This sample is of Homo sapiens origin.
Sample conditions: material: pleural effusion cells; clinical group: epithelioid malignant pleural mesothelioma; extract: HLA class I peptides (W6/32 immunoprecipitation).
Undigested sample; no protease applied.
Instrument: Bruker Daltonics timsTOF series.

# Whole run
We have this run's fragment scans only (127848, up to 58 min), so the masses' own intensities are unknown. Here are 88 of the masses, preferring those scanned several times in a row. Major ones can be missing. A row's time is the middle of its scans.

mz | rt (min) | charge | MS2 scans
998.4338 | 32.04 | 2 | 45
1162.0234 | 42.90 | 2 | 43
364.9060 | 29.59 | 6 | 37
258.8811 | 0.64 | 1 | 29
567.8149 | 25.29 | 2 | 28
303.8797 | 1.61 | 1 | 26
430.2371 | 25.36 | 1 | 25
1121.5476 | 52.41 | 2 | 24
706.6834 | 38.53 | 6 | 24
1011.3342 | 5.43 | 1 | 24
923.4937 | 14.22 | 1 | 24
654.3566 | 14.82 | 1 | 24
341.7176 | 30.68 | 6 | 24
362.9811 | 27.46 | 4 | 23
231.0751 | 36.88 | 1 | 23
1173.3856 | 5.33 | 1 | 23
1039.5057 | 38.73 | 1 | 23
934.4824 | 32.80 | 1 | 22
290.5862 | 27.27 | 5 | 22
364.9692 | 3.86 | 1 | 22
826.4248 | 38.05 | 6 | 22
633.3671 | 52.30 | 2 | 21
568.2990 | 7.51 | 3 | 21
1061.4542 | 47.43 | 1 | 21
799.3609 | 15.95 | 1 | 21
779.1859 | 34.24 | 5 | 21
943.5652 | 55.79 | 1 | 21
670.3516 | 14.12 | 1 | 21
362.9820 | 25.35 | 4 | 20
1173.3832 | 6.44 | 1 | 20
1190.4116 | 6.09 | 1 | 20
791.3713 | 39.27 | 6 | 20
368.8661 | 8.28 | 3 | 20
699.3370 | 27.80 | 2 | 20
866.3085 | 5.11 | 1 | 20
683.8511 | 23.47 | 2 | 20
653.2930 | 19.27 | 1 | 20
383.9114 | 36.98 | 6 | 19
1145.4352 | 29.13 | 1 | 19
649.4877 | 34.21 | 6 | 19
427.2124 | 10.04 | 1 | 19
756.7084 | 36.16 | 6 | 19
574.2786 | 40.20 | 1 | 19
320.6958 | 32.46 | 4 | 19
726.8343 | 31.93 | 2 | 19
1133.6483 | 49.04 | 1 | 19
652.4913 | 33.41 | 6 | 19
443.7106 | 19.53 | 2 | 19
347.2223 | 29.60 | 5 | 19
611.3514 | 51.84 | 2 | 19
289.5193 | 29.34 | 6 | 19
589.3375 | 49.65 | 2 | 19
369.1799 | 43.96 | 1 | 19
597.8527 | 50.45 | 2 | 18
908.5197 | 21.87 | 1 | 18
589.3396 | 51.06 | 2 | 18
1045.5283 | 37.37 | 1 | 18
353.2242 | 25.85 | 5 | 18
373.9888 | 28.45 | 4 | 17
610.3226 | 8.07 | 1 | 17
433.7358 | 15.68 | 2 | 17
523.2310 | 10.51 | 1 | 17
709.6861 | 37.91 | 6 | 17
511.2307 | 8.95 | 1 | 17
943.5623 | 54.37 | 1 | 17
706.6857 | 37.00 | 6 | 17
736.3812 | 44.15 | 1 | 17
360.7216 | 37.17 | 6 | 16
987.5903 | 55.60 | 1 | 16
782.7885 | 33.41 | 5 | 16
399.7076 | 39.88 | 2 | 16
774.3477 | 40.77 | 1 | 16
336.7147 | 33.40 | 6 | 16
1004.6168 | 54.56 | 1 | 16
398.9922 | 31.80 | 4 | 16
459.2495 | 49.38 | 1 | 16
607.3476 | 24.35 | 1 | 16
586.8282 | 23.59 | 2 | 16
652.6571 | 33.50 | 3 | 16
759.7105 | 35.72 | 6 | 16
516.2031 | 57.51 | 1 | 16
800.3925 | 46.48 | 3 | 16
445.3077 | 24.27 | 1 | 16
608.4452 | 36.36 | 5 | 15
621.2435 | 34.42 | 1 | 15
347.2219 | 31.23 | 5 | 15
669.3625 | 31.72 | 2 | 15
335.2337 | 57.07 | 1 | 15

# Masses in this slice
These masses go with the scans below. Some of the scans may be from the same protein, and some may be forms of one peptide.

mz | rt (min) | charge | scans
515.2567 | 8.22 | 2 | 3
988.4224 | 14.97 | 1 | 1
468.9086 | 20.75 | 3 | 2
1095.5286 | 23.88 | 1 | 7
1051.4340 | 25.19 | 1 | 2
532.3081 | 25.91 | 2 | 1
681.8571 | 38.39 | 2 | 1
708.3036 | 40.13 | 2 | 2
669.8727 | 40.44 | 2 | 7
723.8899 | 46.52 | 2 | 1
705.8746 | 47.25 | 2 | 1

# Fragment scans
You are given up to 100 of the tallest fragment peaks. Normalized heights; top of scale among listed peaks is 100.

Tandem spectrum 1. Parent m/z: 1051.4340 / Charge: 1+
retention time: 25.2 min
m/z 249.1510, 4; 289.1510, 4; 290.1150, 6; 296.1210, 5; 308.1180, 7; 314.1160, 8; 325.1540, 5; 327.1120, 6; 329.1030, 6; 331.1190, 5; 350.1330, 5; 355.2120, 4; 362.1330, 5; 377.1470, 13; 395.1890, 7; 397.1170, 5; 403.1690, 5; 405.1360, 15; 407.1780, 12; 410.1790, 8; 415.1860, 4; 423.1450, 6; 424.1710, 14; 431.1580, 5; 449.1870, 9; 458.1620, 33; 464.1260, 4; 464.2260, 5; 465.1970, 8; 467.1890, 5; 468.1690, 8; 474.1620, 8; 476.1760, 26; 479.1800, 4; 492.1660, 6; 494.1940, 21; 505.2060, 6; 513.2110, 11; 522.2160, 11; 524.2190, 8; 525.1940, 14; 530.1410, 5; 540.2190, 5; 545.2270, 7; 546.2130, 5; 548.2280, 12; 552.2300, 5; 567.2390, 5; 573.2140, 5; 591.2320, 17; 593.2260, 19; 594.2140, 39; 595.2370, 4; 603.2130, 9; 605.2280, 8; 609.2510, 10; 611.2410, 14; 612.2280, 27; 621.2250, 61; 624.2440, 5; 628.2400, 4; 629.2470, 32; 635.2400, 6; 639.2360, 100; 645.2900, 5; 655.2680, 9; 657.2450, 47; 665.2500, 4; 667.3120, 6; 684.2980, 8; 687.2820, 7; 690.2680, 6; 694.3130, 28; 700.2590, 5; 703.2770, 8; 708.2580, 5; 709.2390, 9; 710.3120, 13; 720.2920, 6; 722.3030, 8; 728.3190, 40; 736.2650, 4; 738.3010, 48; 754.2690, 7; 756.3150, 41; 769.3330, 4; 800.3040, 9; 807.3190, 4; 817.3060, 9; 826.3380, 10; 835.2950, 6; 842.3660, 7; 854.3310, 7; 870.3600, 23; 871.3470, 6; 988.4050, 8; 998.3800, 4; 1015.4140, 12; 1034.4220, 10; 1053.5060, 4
Marked peaks: int GSY-H2O at 290.1150; y2 at 296.1210; int GSY at 308.1180; b3 at 350.1330; y3 at 395.1890; int DGSY at 423.1450; b5-H2O at 476.1760; b5 at 494.1940; a6 at 629.2470; b6-H2O at 639.2360; y5 at 645.2900; b6 at 657.2450; y6-H2O at 684.2980; a7 at 728.3190; b7-H2O at 738.3010; b7 at 756.3150; y7-NH3 at 800.3040; a8 at 842.3660; b8 at 870.3600; parent-NH3 at 1034.4220
Putative peptide: SFDGSYVNY
Confidence: 99%
Alternatives: n/a

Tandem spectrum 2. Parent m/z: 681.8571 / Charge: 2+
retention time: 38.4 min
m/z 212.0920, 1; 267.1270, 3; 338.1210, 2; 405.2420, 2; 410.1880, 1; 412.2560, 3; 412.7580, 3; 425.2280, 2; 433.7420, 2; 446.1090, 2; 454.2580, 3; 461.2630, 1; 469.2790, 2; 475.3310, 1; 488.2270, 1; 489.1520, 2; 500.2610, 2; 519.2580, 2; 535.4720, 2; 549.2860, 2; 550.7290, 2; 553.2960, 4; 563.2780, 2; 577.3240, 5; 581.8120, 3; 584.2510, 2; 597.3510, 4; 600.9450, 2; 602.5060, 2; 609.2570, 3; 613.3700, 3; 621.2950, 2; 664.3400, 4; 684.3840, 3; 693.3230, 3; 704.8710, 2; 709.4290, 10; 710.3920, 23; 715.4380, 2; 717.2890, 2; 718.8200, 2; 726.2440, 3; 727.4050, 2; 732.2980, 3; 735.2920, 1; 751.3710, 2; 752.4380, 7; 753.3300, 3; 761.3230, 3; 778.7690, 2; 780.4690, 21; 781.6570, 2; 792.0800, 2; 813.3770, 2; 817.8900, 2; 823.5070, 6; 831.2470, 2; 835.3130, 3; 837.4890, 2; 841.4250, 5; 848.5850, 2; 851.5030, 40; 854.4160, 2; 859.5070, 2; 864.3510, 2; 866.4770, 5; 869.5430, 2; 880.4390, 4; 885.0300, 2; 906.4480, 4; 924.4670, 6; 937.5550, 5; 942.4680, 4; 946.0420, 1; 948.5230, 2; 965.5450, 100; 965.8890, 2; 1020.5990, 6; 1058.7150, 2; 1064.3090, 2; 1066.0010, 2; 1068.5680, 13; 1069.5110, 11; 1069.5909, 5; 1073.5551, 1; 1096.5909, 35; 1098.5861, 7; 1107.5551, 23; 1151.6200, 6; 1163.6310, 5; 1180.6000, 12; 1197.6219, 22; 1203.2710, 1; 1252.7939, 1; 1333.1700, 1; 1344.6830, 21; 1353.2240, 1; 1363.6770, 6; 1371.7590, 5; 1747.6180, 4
Marked peaks: y2 at 267.1270; b7 at 709.4290; b8 at 780.4690; a9 at 823.5070; b9 at 851.5030; y8 at 854.4160; a10 at 937.5550; b10-NH3 at 948.5230; b10 at 965.5450; b11 at 1096.5909; y10 at 1107.5551; b12-NH3 at 1180.6000; b12 at 1197.6219
Putative peptide: VGVPRSIAANMTF
Confidence: 95%
Alternatives: n/a

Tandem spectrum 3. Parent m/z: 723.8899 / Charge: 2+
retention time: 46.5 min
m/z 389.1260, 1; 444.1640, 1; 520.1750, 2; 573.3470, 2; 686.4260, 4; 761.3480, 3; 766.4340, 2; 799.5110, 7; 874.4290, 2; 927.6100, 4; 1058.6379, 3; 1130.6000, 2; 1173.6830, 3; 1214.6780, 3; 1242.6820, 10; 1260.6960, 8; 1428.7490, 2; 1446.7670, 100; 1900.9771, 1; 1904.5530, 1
Marked peaks: b4 at 389.1260; b5 at 520.1750; y4 at 573.3470; y5 at 686.4260; b7 at 761.3480; y6 at 799.5110; b8 at 874.4290; y7 at 927.6100; y8 at 1058.6379; y9 at 1173.6830; a11 at 1214.6780; b11 at 1242.6820; y10 at 1260.6960; parent at 1446.7670
Putative peptide: GESDMKIIRVLW
Confidence: 99%
Alternatives: n/a

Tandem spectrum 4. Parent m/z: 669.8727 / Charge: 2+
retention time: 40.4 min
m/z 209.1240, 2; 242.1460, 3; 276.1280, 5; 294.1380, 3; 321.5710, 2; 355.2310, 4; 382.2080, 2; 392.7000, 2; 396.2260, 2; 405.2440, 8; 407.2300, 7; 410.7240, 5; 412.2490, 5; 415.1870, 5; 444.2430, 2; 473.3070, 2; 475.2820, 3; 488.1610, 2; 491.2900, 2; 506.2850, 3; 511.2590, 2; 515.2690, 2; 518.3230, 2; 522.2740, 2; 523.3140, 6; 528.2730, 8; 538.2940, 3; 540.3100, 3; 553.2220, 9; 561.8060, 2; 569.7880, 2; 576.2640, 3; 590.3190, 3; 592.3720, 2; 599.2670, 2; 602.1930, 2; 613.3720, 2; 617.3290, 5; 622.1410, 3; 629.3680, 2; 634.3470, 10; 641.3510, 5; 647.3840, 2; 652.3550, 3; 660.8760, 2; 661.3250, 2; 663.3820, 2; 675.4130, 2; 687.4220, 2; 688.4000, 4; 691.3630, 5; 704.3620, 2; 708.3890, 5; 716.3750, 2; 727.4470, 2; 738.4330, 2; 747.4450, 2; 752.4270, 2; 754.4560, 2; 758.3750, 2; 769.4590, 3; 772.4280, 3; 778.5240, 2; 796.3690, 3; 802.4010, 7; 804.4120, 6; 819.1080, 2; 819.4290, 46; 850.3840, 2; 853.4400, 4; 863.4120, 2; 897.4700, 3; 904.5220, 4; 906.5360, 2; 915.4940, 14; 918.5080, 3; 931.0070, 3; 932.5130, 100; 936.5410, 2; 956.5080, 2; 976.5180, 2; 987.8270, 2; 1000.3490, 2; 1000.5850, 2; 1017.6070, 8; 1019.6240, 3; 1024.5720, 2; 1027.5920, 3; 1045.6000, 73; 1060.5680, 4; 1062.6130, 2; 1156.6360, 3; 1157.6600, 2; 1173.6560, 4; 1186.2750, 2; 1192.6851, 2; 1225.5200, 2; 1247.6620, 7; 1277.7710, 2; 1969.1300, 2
Marked peaks: int QL at 242.1460; y2-H2O at 276.1280; y2 at 294.1380; int QLL at 355.2310; b3 at 405.2440; y3 at 407.2300; int GQLL at 412.2490; int TQGQ at 415.1870; b4 at 506.2850; b9^2 at 523.3140; b5-NH3 at 617.3290; b5 at 634.3470; parent-H2O^2 at 660.8760; a6 at 663.3820; b6 at 691.3630; b7-NH3 at 802.4010; b7 at 819.4290; a8 at 904.5220; b8-NH3 at 915.4940; b8 at 932.5130; a9 at 1017.6070; b9-H2O at 1027.5920; b9 at 1045.6000; b10-NH3 at 1156.6360; b10 at 1173.6560
Putative peptide: KYITQGQLLQF
Confidence: 99%
Alternatives: n/a

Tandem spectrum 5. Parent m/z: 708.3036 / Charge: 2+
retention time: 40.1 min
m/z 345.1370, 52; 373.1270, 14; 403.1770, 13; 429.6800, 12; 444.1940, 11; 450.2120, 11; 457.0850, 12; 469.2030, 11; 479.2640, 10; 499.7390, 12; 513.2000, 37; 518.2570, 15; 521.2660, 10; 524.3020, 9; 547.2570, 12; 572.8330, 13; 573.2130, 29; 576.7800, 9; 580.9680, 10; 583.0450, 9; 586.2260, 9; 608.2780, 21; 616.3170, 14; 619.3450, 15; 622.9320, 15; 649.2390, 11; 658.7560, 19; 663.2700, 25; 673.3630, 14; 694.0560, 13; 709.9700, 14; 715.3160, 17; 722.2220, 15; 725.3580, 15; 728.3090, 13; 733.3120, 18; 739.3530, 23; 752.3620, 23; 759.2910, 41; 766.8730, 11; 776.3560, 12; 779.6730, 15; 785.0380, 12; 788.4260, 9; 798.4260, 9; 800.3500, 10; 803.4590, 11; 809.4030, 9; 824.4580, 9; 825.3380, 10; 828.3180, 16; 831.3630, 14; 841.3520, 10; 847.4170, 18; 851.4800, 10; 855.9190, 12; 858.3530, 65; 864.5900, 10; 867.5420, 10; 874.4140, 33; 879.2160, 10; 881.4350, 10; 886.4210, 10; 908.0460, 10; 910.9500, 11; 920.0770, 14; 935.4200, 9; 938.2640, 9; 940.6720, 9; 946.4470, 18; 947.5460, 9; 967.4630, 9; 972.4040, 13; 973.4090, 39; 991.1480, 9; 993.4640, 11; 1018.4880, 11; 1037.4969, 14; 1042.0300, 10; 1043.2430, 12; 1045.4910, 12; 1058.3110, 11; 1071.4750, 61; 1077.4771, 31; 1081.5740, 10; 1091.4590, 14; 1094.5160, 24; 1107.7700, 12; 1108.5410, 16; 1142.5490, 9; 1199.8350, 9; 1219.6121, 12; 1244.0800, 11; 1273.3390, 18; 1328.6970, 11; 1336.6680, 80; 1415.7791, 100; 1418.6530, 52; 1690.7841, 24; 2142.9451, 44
Marked peaks: y2 at 345.1370; b5 at 573.2130; b6 at 759.2910; b7-NH3 at 841.3520; b7 at 858.3530; b8 at 972.4040; b9 at 1071.4750
Putative peptide: AEDQEWVNVYY
Confidence: 85%
Alternatives: n/a

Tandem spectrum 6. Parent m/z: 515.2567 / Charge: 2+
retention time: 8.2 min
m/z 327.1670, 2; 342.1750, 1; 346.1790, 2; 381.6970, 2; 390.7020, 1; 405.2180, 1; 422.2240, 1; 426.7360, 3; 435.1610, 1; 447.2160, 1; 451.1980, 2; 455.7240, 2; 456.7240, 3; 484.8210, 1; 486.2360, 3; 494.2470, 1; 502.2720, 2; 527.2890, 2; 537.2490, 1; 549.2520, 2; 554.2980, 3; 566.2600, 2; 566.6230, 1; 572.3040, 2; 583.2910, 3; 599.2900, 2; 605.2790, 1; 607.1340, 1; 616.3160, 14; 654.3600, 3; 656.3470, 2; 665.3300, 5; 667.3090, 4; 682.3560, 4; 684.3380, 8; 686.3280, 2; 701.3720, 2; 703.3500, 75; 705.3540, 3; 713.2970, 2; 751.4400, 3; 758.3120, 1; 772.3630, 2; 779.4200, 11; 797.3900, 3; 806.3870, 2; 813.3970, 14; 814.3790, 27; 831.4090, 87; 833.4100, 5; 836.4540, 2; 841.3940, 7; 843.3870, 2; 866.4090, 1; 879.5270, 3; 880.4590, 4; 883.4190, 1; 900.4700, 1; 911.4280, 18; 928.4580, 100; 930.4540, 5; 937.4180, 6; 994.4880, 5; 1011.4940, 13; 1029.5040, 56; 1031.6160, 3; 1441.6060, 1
Marked peaks: b3 at 327.1670; y3 at 346.1790; y8-H2O^2 at 455.7240; int QSNR at 486.2360; y4 at 502.2720; int PQSNR at 583.2910; y5-NH3 at 599.2900; y5 at 616.3160; a6 at 656.3470; b6-NH3 at 667.3090; b6 at 684.3380; y6-NH3 at 686.3280; y6 at 703.3500; y7-H2O at 813.3970; y7-NH3 at 814.3790; y7 at 831.4090; b8 at 880.4590; y8-NH3 at 911.4280; y8 at 928.4580; parent at 1029.5040
Putative peptide: TPQSNRPVM
Confidence: 99%
Alternatives: n/a

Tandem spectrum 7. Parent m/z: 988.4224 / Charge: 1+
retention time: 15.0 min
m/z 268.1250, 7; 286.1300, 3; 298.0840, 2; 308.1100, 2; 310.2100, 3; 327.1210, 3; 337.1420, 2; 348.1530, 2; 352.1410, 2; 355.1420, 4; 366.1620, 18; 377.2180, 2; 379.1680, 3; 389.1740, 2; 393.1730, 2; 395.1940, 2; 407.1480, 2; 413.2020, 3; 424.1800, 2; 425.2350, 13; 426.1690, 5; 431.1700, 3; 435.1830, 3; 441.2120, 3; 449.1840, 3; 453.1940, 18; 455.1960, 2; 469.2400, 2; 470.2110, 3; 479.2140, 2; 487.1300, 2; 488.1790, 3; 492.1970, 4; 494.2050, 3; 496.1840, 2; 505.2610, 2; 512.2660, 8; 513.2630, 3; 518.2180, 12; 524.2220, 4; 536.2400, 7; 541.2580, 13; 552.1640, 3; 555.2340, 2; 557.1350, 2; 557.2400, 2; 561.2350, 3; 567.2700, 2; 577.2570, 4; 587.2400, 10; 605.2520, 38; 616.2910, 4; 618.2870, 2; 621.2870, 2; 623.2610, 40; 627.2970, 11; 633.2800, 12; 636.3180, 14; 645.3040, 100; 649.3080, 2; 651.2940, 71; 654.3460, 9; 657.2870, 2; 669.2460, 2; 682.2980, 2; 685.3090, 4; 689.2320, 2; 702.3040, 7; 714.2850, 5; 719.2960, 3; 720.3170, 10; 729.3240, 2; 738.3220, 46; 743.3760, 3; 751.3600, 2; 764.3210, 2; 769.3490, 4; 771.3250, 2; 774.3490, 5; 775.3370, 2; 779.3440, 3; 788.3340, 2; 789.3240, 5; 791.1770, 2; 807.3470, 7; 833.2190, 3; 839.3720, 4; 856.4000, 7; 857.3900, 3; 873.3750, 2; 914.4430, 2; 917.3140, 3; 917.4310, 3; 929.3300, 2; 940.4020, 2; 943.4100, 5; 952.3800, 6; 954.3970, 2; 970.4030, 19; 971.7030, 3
Marked peaks: y3-H2O at 348.1530; y3 at 366.1620; b4 at 435.1830; y4 at 453.1940; b5-H2O at 518.2180; b6-H2O at 605.2520; b6 at 623.2610; y6-H2O at 633.2800; y6 at 651.2940; b7-H2O at 702.3040; b7 at 720.3170; y7 at 738.3220; a8 at 779.3440; b8-H2O at 789.3240; b8 at 807.3470; parent-H2O at 970.4030
Putative peptide: SYSPTSPSY
Confidence: 99%
Alternatives: n/a

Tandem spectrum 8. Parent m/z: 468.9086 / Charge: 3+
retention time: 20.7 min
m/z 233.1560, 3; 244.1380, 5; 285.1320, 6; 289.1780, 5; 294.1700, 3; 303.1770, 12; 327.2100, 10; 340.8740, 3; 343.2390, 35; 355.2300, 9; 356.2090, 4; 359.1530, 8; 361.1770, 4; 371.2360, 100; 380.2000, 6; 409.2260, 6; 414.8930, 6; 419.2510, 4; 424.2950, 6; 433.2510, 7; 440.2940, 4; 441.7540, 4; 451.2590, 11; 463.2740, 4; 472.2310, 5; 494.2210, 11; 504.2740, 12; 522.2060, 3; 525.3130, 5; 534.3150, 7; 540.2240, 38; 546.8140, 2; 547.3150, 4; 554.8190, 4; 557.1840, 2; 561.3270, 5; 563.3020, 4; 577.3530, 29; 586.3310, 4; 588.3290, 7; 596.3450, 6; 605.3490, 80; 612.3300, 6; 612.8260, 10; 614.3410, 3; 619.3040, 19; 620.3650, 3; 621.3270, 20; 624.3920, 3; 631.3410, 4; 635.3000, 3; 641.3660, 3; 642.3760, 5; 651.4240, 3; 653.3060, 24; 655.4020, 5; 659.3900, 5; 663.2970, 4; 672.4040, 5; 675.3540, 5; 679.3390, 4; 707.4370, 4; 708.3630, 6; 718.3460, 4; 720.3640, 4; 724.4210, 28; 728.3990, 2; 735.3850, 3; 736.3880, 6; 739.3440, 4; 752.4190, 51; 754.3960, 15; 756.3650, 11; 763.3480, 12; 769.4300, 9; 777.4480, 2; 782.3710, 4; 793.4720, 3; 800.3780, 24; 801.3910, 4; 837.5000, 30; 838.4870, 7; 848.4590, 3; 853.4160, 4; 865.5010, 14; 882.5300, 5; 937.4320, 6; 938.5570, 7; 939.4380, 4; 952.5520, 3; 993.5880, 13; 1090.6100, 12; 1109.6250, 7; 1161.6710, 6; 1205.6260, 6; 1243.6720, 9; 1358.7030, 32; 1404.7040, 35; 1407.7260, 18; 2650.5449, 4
Marked peaks: int HF at 285.1320; b5-H2O^2 at 294.1700; b5^2 at 303.1770; a3 at 343.2390; int KDD at 359.1530; b3 at 371.2360; b7^2 at 433.2510; b4-NH3 at 451.2590; int IKDD at 472.2310; int FIKD at 504.2740; y4-H2O at 522.2060; y4 at 540.2240; b9^2 at 554.8190; a5 at 577.3530; b5-NH3 at 588.3290; b5 at 605.3490; b10^2 at 612.3300; y5-H2O at 635.3000; y5 at 653.3060; a6 at 724.4210; b6-NH3 at 735.3850; b6 at 752.4190; y6-H2O at 782.3710; y6 at 800.3780; y6 isotope at 801.3910; a7 at 837.5000; b7-NH3 at 848.4590; b7 at 865.5010; y7 at 937.4320; b8 at 993.5880; b9-H2O at 1090.6100; b10-H2O at 1205.6260; parent at 1404.7040
Putative peptide: RTLPHFIKDDY
Confidence: 99%
Alternatives: n/a

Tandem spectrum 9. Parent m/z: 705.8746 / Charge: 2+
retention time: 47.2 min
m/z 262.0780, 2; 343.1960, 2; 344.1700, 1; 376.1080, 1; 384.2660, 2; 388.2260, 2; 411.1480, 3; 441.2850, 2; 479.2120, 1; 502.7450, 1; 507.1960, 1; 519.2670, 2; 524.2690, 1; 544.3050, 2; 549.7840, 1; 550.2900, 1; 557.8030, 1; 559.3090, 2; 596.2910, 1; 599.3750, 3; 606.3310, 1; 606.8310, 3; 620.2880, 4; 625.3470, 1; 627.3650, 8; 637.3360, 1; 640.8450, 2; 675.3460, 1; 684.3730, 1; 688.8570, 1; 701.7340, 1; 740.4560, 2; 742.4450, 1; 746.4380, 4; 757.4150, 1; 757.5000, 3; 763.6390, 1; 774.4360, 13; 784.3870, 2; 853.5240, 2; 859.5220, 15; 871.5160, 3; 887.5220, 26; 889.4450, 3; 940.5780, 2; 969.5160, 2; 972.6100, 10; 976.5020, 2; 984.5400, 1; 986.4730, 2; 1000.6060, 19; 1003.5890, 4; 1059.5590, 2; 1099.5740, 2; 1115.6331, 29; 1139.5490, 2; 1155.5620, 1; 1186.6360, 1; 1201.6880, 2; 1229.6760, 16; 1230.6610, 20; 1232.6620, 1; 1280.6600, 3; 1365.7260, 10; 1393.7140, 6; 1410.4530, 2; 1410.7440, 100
Marked peaks: b3 at 384.2660; y3 at 411.1480; b4 at 441.2850; y4-NH3 at 507.1960; int KGWF at 519.2670; a5 at 599.3750; b10-H2O^2 at 606.3310; b10-NH3^2 at 606.8310; y5-NH3 at 620.2880; b5 at 627.3650; a6 at 746.4380; b6-NH3 at 757.4150; b6 at 774.4360; y6 at 784.3870; a7 at 859.5220; b7 at 887.5220; a8 at 972.6100; b8 at 1000.6060; b9 at 1115.6331; y9 at 1155.5620; a10 at 1201.6880; b10 at 1229.6760; b10 isotope at 1230.6610; parent at 1410.7440
Putative peptide: RVKGWFLLDNY
Confidence: 99%
Alternatives: n/a

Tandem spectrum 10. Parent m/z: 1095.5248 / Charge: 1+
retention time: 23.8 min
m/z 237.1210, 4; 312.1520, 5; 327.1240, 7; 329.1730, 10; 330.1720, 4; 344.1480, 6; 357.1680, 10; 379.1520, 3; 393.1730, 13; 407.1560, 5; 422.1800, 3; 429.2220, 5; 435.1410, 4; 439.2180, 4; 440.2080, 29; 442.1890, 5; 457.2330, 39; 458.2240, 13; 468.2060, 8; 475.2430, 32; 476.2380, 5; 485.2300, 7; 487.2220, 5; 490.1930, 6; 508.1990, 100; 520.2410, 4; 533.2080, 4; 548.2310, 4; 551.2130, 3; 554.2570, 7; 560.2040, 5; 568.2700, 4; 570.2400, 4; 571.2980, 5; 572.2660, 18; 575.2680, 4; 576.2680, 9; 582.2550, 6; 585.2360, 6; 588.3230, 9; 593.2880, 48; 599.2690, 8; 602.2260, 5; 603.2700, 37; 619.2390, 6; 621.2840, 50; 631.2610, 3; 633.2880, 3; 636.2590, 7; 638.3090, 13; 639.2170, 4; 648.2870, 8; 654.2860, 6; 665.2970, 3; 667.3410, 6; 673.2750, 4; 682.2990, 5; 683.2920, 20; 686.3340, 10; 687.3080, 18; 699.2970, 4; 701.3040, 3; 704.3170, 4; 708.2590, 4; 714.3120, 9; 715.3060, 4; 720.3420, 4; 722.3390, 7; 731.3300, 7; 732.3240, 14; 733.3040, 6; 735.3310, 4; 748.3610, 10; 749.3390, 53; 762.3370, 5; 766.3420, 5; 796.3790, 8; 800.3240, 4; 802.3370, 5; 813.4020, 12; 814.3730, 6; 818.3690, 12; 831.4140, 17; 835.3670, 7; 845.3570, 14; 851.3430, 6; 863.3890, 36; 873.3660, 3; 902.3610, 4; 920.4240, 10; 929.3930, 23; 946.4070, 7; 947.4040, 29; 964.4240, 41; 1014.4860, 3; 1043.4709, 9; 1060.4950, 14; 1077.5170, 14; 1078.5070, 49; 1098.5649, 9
Marked peaks: a2 at 237.1210; y3-H2O at 329.1730; y3-H2O isotope at 330.1720; int QNT at 344.1480; int QDI at 357.1680; b3 at 393.1730; int YQD at 407.1560; y4-H2O at 457.2330; y4-NH3 at 458.2240; y4 at 475.2430; y4 isotope at 476.2380; int QDIQ at 485.2300; b4-H2O at 490.1930; b4 at 508.1990; int YQDI at 520.2410; y5-NH3 at 571.2980; y5 at 588.3230; a5 at 593.2880; b5-H2O at 603.2700; b5 at 621.2840; y6-NH3 at 686.3340; b6-H2O at 731.3300; b6-NH3 at 732.3240; b6 at 749.3390; y7-H2O at 813.4020; y7-NH3 at 814.3730; y7 at 831.4140; b7-H2O at 845.3570; b7 at 863.3890; b8-H2O at 946.4070; b8-NH3 at 947.4040; b8 at 964.4240; parent-H2O at 1077.5170; parent-NH3 at 1078.5070
Putative peptide: TYQDIQNTI
Confidence: 99%
Alternatives: n/a

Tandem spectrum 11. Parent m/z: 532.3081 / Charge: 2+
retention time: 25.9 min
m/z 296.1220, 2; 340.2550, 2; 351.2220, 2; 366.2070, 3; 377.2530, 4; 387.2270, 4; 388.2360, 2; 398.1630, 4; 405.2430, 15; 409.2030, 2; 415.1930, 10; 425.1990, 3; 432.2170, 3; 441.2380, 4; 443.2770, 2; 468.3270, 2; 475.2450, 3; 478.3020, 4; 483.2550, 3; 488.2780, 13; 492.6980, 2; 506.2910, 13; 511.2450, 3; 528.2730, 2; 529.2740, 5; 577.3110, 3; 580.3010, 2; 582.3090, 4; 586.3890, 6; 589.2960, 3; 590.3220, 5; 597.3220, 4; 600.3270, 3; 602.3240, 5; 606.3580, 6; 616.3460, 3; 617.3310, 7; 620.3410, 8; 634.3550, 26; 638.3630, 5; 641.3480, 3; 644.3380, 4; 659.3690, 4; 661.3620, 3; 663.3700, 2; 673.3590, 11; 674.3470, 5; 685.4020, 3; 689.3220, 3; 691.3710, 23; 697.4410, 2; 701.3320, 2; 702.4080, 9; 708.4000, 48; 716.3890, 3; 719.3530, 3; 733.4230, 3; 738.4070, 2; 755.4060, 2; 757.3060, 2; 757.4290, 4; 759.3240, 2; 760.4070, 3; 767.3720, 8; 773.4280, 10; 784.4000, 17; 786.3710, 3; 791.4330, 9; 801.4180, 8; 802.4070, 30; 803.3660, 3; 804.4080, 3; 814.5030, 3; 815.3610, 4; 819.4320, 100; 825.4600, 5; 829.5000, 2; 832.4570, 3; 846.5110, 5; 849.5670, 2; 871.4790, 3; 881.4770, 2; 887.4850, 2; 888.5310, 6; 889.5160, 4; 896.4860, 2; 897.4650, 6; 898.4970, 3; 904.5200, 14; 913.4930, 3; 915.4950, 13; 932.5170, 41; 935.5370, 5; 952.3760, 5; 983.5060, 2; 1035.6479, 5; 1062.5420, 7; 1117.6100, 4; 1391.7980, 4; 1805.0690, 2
Compared with scan 4, the neutral mass is about 275.13 Da lighter. The peaks in common include scan 4's b3, b4, b5, b6, b7 and b8.
Marked peaks: a3 at 377.2530; b3-H2O at 387.2270; b3-H2O isotope at 388.2360; b3 at 405.2430; int TQGQ at 415.1930; a4 at 478.3020; b4-H2O at 488.2780; b4 at 506.2910; a5 at 606.3580; b5-H2O at 616.3460; b5-NH3 at 617.3310; b5 at 634.3550; y6-H2O at 641.3480; y6 at 659.3690; a6 at 663.3700; b6-H2O at 673.3590; b6-NH3 at 674.3470; b6 at 691.3710; a7 at 791.4330; b7-H2O at 801.4180; b7-NH3 at 802.4070; b7 at 819.4320; a8 at 904.5200; b8-NH3 at 915.4950; b8 at 932.5170; y8 at 935.5370
Putative peptide: KYITQGQLL
Confidence: 99%
Alternatives: n/a

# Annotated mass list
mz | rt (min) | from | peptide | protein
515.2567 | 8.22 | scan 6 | TPQSNRPVM | POLR2A
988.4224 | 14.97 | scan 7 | SYSPTSPSY | POLR2A
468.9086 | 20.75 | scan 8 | RTLPHFIKDDY | POLR2A
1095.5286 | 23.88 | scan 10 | TYQDIQNTI | POLR2A
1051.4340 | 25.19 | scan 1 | SFDGSYVNY | POLR2A
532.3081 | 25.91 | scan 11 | KYITQGQLL | ELOVL5
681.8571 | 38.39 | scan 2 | VGVPRSIAANMTF | POLR2A
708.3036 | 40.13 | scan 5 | AEDQEWVNVYY | POLR2A
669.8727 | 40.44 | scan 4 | KYITQGQLLQF | ELOVL5
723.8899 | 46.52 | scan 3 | GESDMKIIRVLW | ELOVL5
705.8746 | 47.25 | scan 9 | RVKGWFLLDNY | ELOVL5

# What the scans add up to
- Scans 1, 2, 5, 6, 7, 8 and 10: 7 peptides of DNA-directed RNA polymerase II subunit RPB1 (POLR2A, P24928). These scans cover residues 378-390, 527-535, 698-706, 805-815, 1187-1197, 1387-1395 and 1614-1622 of its 1970 residues.
- Scans 3, 4, 9 and 11: 4 peptides of Very long chain fatty acid elongase 5 (ELOVL5, Q9NYP7). These scans cover residues 22-32, 103-114 and 200-210 of its 299 residues.